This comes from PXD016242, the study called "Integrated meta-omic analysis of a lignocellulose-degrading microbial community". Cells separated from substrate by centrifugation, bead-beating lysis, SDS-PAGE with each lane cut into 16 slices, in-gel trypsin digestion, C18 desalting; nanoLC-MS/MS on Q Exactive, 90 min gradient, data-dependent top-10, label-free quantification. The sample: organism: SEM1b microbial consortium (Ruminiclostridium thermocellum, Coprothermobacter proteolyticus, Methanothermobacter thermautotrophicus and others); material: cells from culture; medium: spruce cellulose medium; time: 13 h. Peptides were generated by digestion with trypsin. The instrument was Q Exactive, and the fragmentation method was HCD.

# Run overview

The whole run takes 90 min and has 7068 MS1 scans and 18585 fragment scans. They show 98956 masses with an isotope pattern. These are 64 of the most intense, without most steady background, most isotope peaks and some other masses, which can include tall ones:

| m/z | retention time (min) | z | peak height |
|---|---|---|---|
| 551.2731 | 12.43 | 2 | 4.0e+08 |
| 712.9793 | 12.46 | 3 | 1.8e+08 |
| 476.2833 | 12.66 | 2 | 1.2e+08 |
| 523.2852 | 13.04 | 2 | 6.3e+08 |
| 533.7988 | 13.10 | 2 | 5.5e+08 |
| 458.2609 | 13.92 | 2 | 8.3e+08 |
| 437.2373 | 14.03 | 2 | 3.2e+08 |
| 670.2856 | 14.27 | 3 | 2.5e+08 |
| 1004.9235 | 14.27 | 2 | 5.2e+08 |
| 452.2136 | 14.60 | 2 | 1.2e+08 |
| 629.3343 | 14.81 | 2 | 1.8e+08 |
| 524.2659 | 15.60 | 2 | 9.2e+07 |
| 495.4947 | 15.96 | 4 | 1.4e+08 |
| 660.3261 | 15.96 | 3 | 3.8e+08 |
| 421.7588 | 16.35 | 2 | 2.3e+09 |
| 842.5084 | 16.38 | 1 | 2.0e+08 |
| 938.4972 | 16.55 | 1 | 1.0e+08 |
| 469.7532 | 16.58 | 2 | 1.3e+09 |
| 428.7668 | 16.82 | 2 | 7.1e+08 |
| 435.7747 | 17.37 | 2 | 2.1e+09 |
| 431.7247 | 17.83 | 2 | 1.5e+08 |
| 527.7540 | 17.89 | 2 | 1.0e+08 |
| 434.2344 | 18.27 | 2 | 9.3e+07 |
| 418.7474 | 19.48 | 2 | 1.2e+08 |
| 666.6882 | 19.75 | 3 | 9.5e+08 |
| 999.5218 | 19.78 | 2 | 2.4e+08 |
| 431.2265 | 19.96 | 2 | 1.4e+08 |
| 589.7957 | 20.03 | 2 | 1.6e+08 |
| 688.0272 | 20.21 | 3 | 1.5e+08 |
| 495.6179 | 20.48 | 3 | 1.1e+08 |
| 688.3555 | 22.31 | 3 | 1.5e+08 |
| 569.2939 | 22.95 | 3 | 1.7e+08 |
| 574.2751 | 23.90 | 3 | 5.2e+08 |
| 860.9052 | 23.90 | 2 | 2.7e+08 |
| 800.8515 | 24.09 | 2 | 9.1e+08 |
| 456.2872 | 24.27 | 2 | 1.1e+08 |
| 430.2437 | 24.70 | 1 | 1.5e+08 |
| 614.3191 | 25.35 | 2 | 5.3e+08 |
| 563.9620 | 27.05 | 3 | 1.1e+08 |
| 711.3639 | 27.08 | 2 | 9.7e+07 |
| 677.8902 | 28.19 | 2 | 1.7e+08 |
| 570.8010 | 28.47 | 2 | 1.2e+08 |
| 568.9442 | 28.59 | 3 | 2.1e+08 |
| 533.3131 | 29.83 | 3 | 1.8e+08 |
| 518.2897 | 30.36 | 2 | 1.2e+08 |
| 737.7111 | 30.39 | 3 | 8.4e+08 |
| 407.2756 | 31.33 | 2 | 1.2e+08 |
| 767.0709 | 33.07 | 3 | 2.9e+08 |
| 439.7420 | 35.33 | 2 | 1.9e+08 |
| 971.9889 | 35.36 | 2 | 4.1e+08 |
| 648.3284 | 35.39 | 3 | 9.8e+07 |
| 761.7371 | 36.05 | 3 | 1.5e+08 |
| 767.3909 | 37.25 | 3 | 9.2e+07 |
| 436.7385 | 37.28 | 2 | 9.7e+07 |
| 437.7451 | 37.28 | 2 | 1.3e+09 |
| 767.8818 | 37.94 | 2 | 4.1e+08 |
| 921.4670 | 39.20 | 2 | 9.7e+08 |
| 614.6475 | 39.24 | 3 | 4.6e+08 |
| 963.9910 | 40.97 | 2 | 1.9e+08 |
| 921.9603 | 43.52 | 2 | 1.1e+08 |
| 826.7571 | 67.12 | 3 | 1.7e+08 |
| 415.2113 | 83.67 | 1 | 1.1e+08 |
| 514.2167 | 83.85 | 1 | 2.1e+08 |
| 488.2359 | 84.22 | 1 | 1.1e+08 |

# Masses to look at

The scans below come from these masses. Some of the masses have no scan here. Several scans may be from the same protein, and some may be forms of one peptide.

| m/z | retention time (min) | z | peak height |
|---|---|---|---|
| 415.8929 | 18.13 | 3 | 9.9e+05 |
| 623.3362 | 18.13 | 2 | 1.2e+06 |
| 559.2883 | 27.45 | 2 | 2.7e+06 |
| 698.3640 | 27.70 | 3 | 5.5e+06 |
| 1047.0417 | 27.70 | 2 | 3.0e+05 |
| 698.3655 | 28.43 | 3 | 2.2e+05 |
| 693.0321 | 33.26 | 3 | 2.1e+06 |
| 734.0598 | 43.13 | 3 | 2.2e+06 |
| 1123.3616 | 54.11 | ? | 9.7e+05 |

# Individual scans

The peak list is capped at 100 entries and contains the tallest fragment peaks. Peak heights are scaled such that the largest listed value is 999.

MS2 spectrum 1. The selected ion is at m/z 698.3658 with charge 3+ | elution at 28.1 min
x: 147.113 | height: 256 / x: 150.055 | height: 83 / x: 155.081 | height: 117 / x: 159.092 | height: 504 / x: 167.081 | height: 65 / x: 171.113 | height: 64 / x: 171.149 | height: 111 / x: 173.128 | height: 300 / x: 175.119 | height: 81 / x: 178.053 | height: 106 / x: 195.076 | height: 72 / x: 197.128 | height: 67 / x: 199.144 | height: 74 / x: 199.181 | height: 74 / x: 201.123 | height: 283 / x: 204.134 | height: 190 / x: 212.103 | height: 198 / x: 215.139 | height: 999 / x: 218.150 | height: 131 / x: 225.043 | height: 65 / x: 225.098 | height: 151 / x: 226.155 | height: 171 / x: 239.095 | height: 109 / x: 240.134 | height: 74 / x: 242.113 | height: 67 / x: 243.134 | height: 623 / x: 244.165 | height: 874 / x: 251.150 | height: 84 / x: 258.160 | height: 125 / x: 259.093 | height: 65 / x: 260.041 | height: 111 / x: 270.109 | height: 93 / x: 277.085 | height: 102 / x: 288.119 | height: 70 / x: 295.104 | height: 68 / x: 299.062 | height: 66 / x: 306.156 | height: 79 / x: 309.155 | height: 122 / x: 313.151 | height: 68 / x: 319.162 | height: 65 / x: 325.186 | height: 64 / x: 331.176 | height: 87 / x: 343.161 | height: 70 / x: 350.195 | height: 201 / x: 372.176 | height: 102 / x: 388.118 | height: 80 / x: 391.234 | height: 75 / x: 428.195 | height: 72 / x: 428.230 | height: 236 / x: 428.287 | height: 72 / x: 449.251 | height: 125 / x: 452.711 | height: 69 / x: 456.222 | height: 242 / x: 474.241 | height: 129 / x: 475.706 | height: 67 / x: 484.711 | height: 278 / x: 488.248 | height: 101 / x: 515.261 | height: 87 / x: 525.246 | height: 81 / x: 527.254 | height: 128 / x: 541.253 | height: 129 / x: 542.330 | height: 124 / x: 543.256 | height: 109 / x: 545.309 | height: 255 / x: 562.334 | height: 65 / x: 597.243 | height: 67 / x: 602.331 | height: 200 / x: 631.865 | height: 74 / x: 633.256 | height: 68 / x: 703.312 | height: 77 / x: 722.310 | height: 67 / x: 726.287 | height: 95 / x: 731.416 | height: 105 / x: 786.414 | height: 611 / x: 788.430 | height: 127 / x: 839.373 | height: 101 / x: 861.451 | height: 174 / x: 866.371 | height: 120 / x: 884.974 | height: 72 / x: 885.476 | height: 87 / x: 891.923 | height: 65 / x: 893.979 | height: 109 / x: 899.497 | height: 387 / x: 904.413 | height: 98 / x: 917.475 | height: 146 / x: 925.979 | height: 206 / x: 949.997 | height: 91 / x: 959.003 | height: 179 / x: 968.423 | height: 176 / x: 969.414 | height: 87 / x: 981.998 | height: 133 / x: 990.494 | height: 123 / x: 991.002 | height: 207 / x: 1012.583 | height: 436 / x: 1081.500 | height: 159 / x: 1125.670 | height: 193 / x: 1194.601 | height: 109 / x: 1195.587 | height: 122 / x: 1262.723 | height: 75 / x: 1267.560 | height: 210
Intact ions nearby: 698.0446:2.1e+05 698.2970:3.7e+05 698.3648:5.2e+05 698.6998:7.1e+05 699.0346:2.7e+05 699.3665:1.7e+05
Matches: {"IEEM(+15.99)NPTHIIISPGPGFPK": "firm"}
Protein: Glutamine amidotransferase of anthranilate synthase (Cthe_0874, A3DDS9, Acetivibrio thermocellus)
Labelled peaks: 147.113 (y1) | 244.165 (y2) | 391.234 (y3) | 545.309 (y5) | 602.331 (y6) | 350.195 (y7++) | 786.414 (y8) | 899.497 (y9) | 1012.583 (y10) | 1125.670 (y11) | 1262.723 (y12) | 631.865 (y12++) | 861.451 (y16++) | 925.979 (y17++) | 990.494 (y18++) | 243.134 (b2) | 372.176 (b3) | 633.256 (b5) | 968.423 (b8) | 484.711 (b8++) | 1081.500 (b9) | 541.253 (b9++) | 226.155 (y2-H2O) | 893.979 (y17-CH4SO++) | 904.413 (b8-CH4SO) | 475.706 (b8-H2O++) | 215.139 (a2) | 155.081 (internal PG) | 173.128 (internal IS-CO) | 201.123 (internal IS) | 212.103 (internal NP) | 242.113 (internal SPG) | 251.150 (internal HI) | 259.093 (internal EE) | 277.085 (internal EM(+15.99)) | 309.155 (internal PGPG) | 313.151 (internal NPT) | 449.251 (internal PTHI) | 456.222 (internal PGPGF) | 562.334 (internal PTHII) | 991.002 (y18++ isotope)

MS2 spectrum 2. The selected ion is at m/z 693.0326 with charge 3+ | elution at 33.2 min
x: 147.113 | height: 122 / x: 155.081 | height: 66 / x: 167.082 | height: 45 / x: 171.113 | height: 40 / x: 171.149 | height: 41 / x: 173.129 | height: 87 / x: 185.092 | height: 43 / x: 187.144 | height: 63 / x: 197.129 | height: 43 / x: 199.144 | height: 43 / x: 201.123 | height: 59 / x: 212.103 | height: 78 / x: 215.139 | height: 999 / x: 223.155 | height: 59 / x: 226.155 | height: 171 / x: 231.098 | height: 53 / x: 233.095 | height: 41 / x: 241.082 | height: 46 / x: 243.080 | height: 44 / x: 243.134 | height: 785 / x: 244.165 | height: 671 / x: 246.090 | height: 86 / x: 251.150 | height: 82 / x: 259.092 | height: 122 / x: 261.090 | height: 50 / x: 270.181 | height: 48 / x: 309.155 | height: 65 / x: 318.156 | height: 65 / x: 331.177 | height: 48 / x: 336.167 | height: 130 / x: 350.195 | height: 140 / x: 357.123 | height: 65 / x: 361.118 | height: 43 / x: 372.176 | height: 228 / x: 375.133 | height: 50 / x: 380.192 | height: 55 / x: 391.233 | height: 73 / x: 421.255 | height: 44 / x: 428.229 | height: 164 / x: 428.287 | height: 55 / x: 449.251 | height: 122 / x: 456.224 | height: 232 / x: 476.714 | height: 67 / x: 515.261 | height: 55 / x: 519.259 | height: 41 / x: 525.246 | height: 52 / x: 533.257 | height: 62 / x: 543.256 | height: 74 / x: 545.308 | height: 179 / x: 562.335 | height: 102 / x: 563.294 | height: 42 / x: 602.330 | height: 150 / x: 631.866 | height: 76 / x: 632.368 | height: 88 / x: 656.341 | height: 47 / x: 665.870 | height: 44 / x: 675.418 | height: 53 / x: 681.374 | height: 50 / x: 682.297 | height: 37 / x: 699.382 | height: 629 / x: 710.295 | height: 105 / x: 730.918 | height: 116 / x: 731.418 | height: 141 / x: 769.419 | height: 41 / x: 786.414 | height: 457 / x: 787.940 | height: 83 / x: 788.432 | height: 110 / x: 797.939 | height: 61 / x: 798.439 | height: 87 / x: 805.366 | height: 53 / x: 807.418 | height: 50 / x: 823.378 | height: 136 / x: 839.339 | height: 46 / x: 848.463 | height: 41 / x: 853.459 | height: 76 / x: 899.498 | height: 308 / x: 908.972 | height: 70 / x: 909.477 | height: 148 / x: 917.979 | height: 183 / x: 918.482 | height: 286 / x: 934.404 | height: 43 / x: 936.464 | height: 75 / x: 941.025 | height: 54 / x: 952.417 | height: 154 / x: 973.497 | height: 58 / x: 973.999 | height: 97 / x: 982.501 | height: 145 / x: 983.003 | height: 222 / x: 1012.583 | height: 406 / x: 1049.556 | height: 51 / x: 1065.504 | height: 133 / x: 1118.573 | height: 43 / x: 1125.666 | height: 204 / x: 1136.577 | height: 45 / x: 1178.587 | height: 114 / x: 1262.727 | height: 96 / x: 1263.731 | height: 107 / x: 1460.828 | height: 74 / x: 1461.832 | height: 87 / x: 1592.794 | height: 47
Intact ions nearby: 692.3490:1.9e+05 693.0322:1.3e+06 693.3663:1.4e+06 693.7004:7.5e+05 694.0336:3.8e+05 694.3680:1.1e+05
Against scan 1, the neutral mass is about 16.00 Da lighter. Recurring here: scan 1's y6, y7++, y8, y9, y10, y11, y12 and y12++. Moved by the same mass, divided by the ion's charge: scan 1's b8 to 952.417, b8++ to 476.714, b9 to 1065.504, b9++ to 533.257, y16++ to 853.459.
Matches: {"IEEMNPTHIIISPGPGFPK": "firm"}
Protein: Glutamine amidotransferase of anthranilate synthase (Cthe_0874, A3DDS9, Acetivibrio thermocellus)
Labelled peaks: 147.113 (y1) | 244.165 (y2) | 391.233 (y3) | 545.308 (y5) | 602.330 (y6) | 699.382 (y7) | 350.195 (y7++) | 786.414 (y8) | 899.498 (y9) | 1012.583 (y10) | 1125.666 (y11) | 1262.727 (y12) | 631.866 (y12++) | 1460.828 (y14) | 730.918 (y14++) | 787.940 (y15++) | 853.459 (y16++) | 917.979 (y17++) | 982.501 (y18++) | 243.134 (b2) | 372.176 (b3) | 952.417 (b8) | 476.714 (b8++) | 1065.504 (b9) | 533.257 (b9++) | 1178.587 (b10) | 226.155 (y2-H2O) | 908.972 (y17-H2O++) | 973.497 (y18-H2O++) | 934.404 (b8-H2O) | 215.139 (a2) | 155.081 (internal PG) | 167.082 (internal SP-H2O) | 173.129 (internal IS-CO) | 185.092 (internal SP) | 201.123 (internal IS) | 212.103 (internal NP) | 223.155 (internal HI-CO) | 231.098 (internal EE-CO) | 233.095 (internal EM-CO) | 241.082 (internal EE-H2O) | 243.080 (internal EM-H2O) | 246.090 (internal MN) | 251.150 (internal HI) | 259.092 (internal EE) | 261.090 (internal EM) | 309.155 (internal PGPG) | 318.156 (internal PTH-H2O) | 336.167 (internal PTH) | 357.123 (internal EMN-H2O) | 375.133 (internal EMN) | 449.251 (internal PTHI) | 456.224 (internal PGPGF) | 562.335 (internal PTHII) | 675.418 (internal PTHIII) | 632.368 (y12++ isotope) | 731.418 (y14++ isotope) | 909.477 (y17-H2O++ isotope) | 918.482 (y17++ isotope) | 973.999 (y18-H2O++ isotope) | 983.003 (y18++ isotope) | 1263.731 (y12 isotope) | 1461.832 (y14 isotope)

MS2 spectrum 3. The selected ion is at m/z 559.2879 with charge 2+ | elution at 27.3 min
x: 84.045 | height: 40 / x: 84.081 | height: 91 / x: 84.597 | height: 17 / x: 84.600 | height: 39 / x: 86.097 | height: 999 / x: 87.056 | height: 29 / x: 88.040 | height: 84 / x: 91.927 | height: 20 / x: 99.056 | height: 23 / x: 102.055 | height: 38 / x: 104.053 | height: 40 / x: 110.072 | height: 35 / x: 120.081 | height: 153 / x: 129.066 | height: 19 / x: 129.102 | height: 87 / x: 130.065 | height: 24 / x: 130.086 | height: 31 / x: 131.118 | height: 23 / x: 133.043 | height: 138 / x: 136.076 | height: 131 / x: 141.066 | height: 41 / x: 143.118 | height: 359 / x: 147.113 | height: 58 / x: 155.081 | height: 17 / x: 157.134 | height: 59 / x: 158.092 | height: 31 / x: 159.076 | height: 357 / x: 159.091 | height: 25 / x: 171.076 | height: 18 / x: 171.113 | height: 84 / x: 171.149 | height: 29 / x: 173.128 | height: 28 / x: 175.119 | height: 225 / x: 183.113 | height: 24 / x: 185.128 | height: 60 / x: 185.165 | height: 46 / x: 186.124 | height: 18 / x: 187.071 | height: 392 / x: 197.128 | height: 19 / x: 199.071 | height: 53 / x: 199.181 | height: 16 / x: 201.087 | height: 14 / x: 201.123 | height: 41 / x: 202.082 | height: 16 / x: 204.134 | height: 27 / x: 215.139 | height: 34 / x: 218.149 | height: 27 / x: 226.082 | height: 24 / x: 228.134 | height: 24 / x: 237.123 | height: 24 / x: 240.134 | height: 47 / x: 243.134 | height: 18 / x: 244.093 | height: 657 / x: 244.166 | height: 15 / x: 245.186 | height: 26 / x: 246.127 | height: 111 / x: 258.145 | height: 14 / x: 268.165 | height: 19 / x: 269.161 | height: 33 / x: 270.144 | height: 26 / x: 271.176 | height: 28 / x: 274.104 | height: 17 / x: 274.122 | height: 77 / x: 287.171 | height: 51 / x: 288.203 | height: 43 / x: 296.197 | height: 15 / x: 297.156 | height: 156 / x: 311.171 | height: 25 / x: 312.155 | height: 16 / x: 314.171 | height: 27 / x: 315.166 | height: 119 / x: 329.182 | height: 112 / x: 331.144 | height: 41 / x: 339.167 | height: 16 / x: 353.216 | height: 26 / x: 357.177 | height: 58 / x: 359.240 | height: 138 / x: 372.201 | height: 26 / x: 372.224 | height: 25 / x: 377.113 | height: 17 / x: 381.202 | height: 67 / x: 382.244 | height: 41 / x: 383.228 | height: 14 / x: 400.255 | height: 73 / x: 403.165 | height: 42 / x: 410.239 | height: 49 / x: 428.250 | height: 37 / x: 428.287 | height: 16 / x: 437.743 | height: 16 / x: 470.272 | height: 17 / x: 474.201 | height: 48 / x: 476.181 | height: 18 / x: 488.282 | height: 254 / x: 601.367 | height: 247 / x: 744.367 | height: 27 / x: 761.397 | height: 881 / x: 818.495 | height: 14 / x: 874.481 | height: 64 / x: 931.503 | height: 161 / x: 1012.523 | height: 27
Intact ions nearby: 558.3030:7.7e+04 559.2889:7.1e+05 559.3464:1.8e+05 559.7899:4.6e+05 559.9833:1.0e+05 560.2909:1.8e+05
Matches: {"DAGIC(+57.02)IEAIR": "firm"}
Protein: Glutamine amidotransferase of anthranilate synthase (Cthe_0874, A3DDS9, Acetivibrio thermocellus)
Labelled peaks: 175.119 (y1) | 288.203 (y2) | 359.240 (y3) | 488.282 (y4) | 601.367 (y5) | 761.397 (y6) | 381.202 (y6++) | 874.481 (y7) | 437.743 (y7++) | 931.503 (y8) | 187.071 (b2) | 244.093 (b3) | 357.177 (b4) | 158.092 (y1-NH3) | 271.176 (y2-NH3) | 470.272 (y4-H2O) | 744.367 (y6-NH3) | 372.201 (y6-H2O++) | 226.082 (b3-H2O) | 339.167 (b4-H2O) | 88.040 (a1) | 159.076 (a2) | 329.182 (a4) | 129.066 (internal AG) | 143.118 (internal GI-CO) | 157.134 (internal AI-CO) | 171.113 (internal GI) | 185.128 (internal AI) | 201.087 (internal EA) | 215.139 (internal IE-CO) | 243.134 (internal IE) | 246.127 (internal IC(+57.02)-CO) | 274.122 (internal IC(+57.02)) | 314.171 (internal IEA) | 331.144 (internal GIC(+57.02)) | 403.165 (internal C(+57.02)IE) | 474.201 (internal C(+57.02)IEA) | 84.045 (imm. E-H2O) | 86.097 (imm. L/I) | 102.055 (imm. E) | 133.043 (imm. C(cam))

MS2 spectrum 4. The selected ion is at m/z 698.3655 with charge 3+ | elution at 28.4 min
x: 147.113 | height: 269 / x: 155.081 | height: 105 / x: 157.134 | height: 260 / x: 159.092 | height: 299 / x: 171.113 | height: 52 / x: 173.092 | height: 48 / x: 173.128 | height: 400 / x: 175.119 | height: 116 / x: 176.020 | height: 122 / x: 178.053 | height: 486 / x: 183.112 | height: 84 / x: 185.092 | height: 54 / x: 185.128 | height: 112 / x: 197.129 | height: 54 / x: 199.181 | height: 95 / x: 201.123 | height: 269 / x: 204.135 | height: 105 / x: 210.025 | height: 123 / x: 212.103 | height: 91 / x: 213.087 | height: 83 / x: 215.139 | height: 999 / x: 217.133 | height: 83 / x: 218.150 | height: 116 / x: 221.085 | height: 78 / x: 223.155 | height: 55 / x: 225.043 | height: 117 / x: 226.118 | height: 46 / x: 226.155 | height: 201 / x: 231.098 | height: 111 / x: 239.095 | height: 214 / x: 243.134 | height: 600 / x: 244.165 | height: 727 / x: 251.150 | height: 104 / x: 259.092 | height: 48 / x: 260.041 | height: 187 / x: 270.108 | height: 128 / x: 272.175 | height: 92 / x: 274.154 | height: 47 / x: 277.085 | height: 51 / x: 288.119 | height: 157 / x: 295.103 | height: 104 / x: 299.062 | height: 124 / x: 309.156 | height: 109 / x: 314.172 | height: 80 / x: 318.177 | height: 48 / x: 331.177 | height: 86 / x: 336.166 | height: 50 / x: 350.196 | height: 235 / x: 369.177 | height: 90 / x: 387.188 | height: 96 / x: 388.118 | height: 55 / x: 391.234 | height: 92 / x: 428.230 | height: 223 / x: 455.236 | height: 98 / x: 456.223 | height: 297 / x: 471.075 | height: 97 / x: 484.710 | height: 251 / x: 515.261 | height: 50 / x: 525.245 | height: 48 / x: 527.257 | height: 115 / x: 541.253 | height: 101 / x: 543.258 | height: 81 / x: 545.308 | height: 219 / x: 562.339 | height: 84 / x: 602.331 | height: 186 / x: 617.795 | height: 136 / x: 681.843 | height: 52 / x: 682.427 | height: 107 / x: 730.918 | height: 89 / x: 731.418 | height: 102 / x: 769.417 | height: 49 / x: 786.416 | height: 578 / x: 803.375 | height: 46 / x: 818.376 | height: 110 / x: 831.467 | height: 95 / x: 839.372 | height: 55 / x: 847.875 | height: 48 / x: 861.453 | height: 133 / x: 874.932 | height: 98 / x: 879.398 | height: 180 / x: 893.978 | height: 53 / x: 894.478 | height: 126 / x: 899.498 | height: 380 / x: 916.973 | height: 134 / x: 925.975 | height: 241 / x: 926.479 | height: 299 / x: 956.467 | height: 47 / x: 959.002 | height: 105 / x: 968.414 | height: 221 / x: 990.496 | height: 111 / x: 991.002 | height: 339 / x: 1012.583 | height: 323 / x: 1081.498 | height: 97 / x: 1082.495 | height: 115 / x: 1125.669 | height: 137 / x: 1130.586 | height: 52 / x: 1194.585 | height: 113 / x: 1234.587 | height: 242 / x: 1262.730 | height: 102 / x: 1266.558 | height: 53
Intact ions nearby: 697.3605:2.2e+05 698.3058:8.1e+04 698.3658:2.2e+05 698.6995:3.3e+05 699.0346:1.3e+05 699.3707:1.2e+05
Same precursor as scan 1 and at about the same time. Recurring here: that scan's y8, y9, y10, y11, y12, y16++, y17++ and y18++.
Matches: {"IEEM(+15.99)NPTHIIISPGPGFPK": "firm"}
Protein: Glutamine amidotransferase of anthranilate synthase (Cthe_0874, A3DDS9, Acetivibrio thermocellus)
Labelled peaks: 147.113 (y1) | 244.165 (y2) | 391.234 (y3) | 545.308 (y5) | 602.331 (y6) | 350.196 (y7++) | 786.416 (y8) | 899.498 (y9) | 1012.583 (y10) | 1125.669 (y11) | 1262.730 (y12) | 730.918 (y14++) | 861.453 (y16++) | 925.975 (y17++) | 990.496 (y18++) | 243.134 (b2) | 968.414 (b8) | 484.710 (b8++) | 1081.498 (b9) | 541.253 (b9++) | 1194.585 (b10) | 226.155 (y2-H2O) | 893.978 (y17-CH4SO++) | 916.973 (y17-H2O++) | 1130.586 (b10-CH4SO) | 215.139 (a2) | 155.081 (internal PG) | 173.128 (internal IS-CO) | 183.112 (internal IS-H2O) | 185.092 (internal SP) | 201.123 (internal IS) | 212.103 (internal NP) | 223.155 (internal HI-CO) | 231.098 (internal EE-CO) | 251.150 (internal HI) | 259.092 (internal EE) | 277.085 (internal EM(+15.99)) | 309.156 (internal PGPG) | 336.166 (internal PTH) | 456.223 (internal PGPGF) | 562.339 (internal PTHII) | 731.418 (y14++ isotope) | 926.479 (y17++ isotope) | 1082.495 (b9 isotope)

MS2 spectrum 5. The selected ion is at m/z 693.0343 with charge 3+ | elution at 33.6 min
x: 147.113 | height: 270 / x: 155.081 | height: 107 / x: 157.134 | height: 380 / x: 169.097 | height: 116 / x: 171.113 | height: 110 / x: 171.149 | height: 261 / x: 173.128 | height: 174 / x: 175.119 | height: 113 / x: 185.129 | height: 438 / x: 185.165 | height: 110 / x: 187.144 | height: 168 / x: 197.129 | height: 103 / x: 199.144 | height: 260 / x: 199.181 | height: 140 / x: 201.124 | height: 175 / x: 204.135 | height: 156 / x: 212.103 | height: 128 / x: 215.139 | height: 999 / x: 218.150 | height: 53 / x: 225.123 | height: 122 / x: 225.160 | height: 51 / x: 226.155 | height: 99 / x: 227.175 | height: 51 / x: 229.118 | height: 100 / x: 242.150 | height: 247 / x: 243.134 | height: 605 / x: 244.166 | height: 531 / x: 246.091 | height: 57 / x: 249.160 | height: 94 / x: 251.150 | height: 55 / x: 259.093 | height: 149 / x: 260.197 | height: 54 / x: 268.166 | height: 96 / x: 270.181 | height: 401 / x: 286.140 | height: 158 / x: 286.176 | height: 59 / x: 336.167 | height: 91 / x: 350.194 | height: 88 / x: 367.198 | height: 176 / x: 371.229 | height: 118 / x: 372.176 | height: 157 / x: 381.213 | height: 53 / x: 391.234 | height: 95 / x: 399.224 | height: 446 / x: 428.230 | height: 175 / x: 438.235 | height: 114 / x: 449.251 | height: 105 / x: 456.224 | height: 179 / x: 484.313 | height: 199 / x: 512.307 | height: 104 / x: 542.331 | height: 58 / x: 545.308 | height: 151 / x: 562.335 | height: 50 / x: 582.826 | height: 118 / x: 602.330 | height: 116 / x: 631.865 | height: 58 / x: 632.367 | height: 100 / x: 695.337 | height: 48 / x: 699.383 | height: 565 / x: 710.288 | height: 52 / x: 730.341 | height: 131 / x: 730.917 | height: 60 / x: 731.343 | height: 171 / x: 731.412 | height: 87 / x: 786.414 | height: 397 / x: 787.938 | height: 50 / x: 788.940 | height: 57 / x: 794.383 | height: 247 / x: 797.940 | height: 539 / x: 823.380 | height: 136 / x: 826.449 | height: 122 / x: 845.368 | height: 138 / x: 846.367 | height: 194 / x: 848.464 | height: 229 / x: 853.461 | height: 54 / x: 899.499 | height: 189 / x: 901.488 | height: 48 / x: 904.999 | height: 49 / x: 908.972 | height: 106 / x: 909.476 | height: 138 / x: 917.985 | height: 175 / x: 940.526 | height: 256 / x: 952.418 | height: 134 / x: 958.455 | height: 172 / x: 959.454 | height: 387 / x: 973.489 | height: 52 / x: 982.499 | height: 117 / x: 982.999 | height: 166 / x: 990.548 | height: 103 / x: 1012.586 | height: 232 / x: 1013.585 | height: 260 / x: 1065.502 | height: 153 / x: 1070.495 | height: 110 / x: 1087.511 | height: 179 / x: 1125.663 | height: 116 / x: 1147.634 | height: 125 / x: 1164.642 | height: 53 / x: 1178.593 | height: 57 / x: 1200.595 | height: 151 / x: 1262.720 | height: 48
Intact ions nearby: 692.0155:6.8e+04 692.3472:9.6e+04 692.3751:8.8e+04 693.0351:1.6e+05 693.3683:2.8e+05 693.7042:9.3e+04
Same precursor as scan 2 and at about the same time. Shared peaks include scan 2's y11, y12, y12++, y14++, y15++, y16++, y17++ and y18++.
Matches: {"IEEMNPTHIIISPGPGFPK": "firm"}
Protein: Glutamine amidotransferase of anthranilate synthase (Cthe_0874, A3DDS9, Acetivibrio thermocellus)
Labelled peaks: 147.113 (y1) | 244.166 (y2) | 391.234 (y3) | 545.308 (y5) | 602.330 (y6) | 699.383 (y7) | 350.194 (y7++) | 786.414 (y8) | 899.499 (y9) | 1012.586 (y10) | 1125.663 (y11) | 1262.720 (y12) | 631.865 (y12++) | 730.917 (y14++) | 787.938 (y15++) | 853.461 (y16++) | 917.985 (y17++) | 982.499 (y18++) | 243.134 (b2) | 372.176 (b3) | 952.418 (b8) | 1065.502 (b9) | 1178.593 (b10) | 226.155 (y2-H2O) | 908.972 (y17-H2O++) | 973.489 (y18-H2O++) | 225.123 (b2-H2O) | 215.139 (a2) | 212.103 (internal GPG) | 336.167 (internal PTH) | 449.251 (internal PTHI) | 456.224 (internal PGPGF) | 562.335 (internal PTHII) | 731.412 (y14++ isotope) | 909.476 (y17-H2O++ isotope) | 982.999 (y18++ isotope) | 1013.585 (y10 isotope)

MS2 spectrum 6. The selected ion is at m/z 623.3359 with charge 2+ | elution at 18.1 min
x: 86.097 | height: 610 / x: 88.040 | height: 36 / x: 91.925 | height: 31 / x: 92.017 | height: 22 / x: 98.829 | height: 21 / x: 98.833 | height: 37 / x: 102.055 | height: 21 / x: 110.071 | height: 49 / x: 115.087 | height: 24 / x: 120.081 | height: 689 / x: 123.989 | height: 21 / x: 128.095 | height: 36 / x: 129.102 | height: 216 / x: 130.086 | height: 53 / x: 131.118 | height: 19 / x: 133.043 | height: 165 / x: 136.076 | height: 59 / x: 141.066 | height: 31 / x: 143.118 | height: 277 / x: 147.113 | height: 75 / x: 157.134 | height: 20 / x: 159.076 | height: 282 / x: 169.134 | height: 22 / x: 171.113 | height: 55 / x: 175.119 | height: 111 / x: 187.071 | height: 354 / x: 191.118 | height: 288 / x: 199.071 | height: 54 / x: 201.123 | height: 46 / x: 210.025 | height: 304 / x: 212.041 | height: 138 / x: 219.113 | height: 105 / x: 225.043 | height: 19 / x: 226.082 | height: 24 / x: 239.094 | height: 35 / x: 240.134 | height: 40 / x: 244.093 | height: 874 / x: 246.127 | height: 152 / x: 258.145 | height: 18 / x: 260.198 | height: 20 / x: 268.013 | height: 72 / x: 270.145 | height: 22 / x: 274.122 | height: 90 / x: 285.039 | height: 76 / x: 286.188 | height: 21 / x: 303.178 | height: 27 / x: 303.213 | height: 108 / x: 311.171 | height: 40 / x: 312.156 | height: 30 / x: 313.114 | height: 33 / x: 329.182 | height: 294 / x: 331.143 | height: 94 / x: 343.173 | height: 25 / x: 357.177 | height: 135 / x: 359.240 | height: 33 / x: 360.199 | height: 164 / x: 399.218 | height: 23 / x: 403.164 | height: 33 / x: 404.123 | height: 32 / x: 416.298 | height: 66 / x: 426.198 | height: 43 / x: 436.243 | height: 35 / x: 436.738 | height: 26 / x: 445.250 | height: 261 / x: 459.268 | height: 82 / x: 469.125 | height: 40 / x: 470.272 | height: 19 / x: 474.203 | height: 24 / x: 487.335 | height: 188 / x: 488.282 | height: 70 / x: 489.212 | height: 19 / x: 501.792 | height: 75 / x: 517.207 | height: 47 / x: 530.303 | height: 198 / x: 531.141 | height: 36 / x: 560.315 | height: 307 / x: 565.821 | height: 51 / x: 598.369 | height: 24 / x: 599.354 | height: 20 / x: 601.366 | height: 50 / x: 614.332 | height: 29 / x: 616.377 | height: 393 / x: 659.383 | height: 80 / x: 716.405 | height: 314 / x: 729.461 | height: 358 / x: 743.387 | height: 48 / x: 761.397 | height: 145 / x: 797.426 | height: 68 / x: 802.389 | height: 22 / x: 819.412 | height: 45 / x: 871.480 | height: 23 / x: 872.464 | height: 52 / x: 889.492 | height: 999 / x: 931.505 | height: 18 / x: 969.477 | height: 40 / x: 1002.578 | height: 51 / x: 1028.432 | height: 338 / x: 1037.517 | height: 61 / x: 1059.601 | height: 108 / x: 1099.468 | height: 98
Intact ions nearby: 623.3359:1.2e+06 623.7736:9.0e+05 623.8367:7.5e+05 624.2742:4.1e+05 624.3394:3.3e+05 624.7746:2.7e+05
Relative to scan 3, this peptide measures about 128.10 Da heavier. Recurring here: scan 3's b2, b3 and b4. Moved by the same mass: scan 3's y1 to 303.213 (y2 here), y2 to 416.298 (y3 here), y3 to 487.335 (y4 here), y4 to 616.377 (y5 here), y5 to 729.461 (y6 here).
Matches: {"DAGIC(+57.02)IEAIRK": "firm"}
Protein: Glutamine amidotransferase of anthranilate synthase (Cthe_0874, A3DDS9, Acetivibrio thermocellus)
Labelled peaks: 147.113 (y1) | 303.213 (y2) | 416.298 (y3) | 487.335 (y4) | 616.377 (y5) | 729.461 (y6) | 889.492 (y7) | 445.250 (y7++) | 1002.578 (y8) | 501.792 (y8++) | 1059.601 (y9) | 530.303 (y9++) | 565.821 (y10++) | 187.071 (b2) | 244.093 (b3) | 357.177 (b4) | 517.207 (b5) | 129.102 (y1-H2O) | 130.086 (y1-NH3) | 286.188 (y2-NH3) | 598.369 (y5-H2O) | 599.354 (y5-NH3) | 871.480 (y7-H2O) | 872.464 (y7-NH3) | 436.243 (y7-H2O++) | 436.738 (y7-NH3++) | 226.082 (b3-H2O) | 88.040 (a1) | 159.076 (a2) | 329.182 (a4) | 489.212 (a5) | 614.332 (p-H2O++) | 143.118 (internal GI-CO) | 171.113 (internal GI) | 246.127 (internal IC(+57.02)-CO) | 274.122 (internal IC(+57.02)) | 331.143 (internal GIC(+57.02)) | 403.164 (internal C(+57.02)IE) | 470.272 (internal EAIR) | 474.203 (internal C(+57.02)IEA) | 86.097 (imm. L/I) | 102.055 (imm. E) | 133.043 (imm. C(cam))

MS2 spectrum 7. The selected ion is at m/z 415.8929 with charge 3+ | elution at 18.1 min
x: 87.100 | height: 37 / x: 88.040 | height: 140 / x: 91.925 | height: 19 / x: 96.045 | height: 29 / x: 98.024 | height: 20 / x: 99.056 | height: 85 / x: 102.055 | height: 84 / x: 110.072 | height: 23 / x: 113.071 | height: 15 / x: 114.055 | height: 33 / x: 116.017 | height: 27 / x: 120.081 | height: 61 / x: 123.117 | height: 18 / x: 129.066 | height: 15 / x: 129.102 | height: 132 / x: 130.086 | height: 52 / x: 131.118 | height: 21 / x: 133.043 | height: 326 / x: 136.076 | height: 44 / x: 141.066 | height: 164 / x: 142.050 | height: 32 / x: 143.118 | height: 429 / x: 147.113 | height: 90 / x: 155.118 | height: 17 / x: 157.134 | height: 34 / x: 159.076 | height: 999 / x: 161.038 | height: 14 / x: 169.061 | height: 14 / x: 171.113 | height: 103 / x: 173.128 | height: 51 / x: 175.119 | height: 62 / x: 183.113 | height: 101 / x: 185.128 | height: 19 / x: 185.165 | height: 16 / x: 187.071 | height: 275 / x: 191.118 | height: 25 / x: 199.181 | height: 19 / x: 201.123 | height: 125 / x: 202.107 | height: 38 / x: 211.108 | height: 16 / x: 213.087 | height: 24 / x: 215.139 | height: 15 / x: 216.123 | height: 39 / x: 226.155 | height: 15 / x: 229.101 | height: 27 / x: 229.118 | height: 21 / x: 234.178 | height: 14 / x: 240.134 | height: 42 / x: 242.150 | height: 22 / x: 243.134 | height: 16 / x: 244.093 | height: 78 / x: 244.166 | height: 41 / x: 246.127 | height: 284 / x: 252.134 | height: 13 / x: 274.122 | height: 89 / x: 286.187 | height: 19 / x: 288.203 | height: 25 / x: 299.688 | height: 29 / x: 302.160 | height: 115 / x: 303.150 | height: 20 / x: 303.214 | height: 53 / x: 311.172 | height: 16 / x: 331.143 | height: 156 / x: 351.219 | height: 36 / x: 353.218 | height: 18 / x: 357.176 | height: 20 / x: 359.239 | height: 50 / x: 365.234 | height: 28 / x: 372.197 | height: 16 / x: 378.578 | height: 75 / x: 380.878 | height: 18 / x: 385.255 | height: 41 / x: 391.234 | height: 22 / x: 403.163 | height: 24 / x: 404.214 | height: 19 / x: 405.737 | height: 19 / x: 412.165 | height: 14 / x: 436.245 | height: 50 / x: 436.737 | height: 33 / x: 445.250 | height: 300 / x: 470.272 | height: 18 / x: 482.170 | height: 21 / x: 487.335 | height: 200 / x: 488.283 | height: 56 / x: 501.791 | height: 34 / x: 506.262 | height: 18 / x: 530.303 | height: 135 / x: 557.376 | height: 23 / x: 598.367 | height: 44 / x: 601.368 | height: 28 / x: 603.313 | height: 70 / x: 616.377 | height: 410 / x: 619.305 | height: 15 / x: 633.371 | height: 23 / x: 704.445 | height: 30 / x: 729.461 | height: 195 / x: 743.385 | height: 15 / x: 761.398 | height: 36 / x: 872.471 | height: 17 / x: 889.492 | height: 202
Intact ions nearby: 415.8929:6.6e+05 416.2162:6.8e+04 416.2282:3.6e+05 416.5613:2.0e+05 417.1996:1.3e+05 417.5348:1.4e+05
The same neutral mass as scan 6, in a different charge state and at about the same time. Shared peaks include that scan's y2, y4, y5, y6, y7, y7++, y8++ and y9++.
Matches: {"DAGIC(+57.02)IEAIRK": "firm"}
Protein: Glutamine amidotransferase of anthranilate synthase (Cthe_0874, A3DDS9, Acetivibrio thermocellus)
Labelled peaks: 147.113 (y1) | 303.214 (y2) | 487.335 (y4) | 616.377 (y5) | 729.461 (y6) | 365.234 (y6++) | 889.492 (y7) | 445.250 (y7++) | 501.791 (y8++) | 530.303 (y9++) | 187.071 (b2) | 244.093 (b3) | 357.176 (b4) | 129.102 (y1-H2O) | 130.086 (y1-NH3) | 286.187 (y2-NH3) | 598.367 (y5-H2O) | 299.688 (y5-H2O++) | 872.471 (y7-NH3) | 436.245 (y7-H2O++) | 436.737 (y7-NH3++) | 169.061 (b2-H2O) | 88.040 (a1) | 159.076 (a2) | 129.066 (internal AG) | 143.118 (internal GI-CO) | 157.134 (internal AI-CO) | 171.113 (internal GI) | 185.128 (internal AI) | 215.139 (internal IE-CO) | 242.150 (internal AGI) | 243.134 (internal IE) | 246.127 (internal IC(+57.02)-CO) | 274.122 (internal IC(+57.02)) | 331.143 (internal GIC(+57.02)) | 403.163 (internal C(+57.02)IE) | 470.272 (internal EAIR) | 102.055 (imm. E) | 133.043 (imm. C(cam))

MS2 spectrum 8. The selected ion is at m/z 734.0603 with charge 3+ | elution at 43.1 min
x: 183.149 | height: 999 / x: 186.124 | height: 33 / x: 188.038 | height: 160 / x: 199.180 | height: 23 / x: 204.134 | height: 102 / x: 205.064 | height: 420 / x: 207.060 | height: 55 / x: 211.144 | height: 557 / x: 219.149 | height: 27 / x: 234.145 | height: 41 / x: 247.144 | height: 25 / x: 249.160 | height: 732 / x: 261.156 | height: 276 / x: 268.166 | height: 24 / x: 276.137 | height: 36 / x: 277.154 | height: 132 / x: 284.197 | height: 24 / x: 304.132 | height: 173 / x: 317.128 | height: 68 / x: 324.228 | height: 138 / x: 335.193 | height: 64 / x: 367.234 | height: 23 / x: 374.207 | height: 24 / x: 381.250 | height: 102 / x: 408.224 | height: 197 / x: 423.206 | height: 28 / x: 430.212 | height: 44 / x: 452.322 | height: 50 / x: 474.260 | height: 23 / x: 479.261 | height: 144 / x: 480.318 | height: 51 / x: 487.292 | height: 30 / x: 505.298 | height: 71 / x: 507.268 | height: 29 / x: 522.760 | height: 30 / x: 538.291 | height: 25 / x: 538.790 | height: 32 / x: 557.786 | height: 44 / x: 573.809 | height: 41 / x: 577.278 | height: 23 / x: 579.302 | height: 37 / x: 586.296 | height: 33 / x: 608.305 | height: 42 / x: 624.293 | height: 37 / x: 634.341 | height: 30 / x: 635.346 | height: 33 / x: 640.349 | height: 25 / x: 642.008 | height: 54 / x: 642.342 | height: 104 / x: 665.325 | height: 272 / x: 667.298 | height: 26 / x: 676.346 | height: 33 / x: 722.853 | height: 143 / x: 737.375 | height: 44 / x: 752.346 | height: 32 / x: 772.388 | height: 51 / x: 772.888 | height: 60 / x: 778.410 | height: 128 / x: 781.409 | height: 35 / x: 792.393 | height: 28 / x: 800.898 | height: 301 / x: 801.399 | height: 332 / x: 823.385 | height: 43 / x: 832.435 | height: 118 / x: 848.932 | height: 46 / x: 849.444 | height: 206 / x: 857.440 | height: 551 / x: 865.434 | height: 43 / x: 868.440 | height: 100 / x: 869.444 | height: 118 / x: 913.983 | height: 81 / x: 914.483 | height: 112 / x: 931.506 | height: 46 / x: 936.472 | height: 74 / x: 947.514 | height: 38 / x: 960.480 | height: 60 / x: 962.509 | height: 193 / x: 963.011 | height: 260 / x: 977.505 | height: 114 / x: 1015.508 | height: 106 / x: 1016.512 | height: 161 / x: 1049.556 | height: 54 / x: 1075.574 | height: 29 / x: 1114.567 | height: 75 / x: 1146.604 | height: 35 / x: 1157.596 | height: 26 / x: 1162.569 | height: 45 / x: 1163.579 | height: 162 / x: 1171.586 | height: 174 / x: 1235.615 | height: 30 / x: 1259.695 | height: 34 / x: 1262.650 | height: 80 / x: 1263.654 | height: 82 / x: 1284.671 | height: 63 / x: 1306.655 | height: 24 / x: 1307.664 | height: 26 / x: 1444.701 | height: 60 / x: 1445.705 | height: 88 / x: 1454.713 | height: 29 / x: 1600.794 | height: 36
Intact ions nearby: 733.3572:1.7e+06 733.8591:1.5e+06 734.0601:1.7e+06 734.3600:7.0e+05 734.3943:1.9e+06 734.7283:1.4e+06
Matches: {"YIPILGVC(+57.02)LGHQAIGEAFGGK": "firm"}
Protein: Glutamine amidotransferase of anthranilate synthase (Cthe_0874, A3DDS9, Acetivibrio thermocellus)
Labelled peaks: 204.134 (y2) | 261.156 (y3) | 408.224 (y4) | 479.261 (y5) | 608.305 (y6) | 665.325 (y7) | 778.410 (y8) | 849.444 (y9) | 977.505 (y10) | 1114.567 (y11) | 557.786 (y11++) | 1171.586 (y12) | 586.296 (y12++) | 1284.671 (y13) | 1444.701 (y14) | 722.853 (y14++) | 772.388 (y15++) | 1600.794 (y16) | 800.898 (y16++) | 857.440 (y17++) | 913.983 (y18++) | 962.509 (y19++) | 642.008 (y19+++) | 277.154 (b2) | 374.207 (b3) | 487.292 (b4) | 186.124 (y2-H2O) | 960.480 (y10-NH3) | 848.932 (y17-NH3++) | 249.160 (a2) | 183.149 (internal IP-CO) | 211.144 (internal IP) | 284.197 (internal ILG) | 317.128 (internal GVC(+57.02)) | 324.228 (internal IPI) | 381.250 (internal PILG) | 430.212 (internal LGVC(+57.02)) | 480.318 (internal PILGV) | 640.349 (internal PILGVC(+57.02)) | 642.342 (y19+++ isotope) | 772.888 (y15++ isotope) | 801.399 (y16++ isotope) | 914.483 (y18++ isotope) | 963.011 (y19++ isotope) | 1445.705 (y14 isotope)
Probable second peptide in the scan: GM(+15.99)VFFSFEGLTSK (2+, m/z 733.36): 205.064 (b2) | 234.145 (y2) | 304.132 (b3) | 335.193 (y3) | 505.298 (y5) | 634.341 (y6) | 781.409 (y7) | 868.440 (y8) | 1015.508 (y9)

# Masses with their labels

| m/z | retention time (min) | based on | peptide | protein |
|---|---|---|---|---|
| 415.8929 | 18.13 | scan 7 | DAGIC(+57.02)IEAIRK | Glutamine amidotransferase of anthranilate synthase (A3DDS9) |
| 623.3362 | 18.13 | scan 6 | DAGIC(+57.02)IEAIRK | Glutamine amidotransferase of anthranilate synthase (A3DDS9) |
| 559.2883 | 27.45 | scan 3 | DAGIC(+57.02)IEAIR | Glutamine amidotransferase of anthranilate synthase (A3DDS9) |
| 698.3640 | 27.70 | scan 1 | IEEM(+15.99)NPTHIIISPGPGFPK | Glutamine amidotransferase of anthranilate synthase (A3DDS9) |
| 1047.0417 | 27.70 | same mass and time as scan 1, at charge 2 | IEEM(+15.99)NPTHIIISPGPGFPK | Glutamine amidotransferase of anthranilate synthase (A3DDS9) |
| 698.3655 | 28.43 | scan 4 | IEEM(+15.99)NPTHIIISPGPGFPK | Glutamine amidotransferase of anthranilate synthase (A3DDS9) |
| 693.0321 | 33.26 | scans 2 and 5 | IEEMNPTHIIISPGPGFPK | Glutamine amidotransferase of anthranilate synthase (A3DDS9) |
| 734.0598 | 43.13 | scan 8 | YIPILGVC(+57.02)LGHQAIGEAFGGK | Glutamine amidotransferase of anthranilate synthase (A3DDS9) |
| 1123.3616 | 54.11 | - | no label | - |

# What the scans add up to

- Scans 1, 2, 3, 4, 5, 6, 7 and 8: 4 peptides of Glutamine amidotransferase of anthranilate synthase (Cthe_0874, A3DDS9, Acetivibrio thermocellus). These scans cover residues 42-71 and 75-95 of its 201 residues.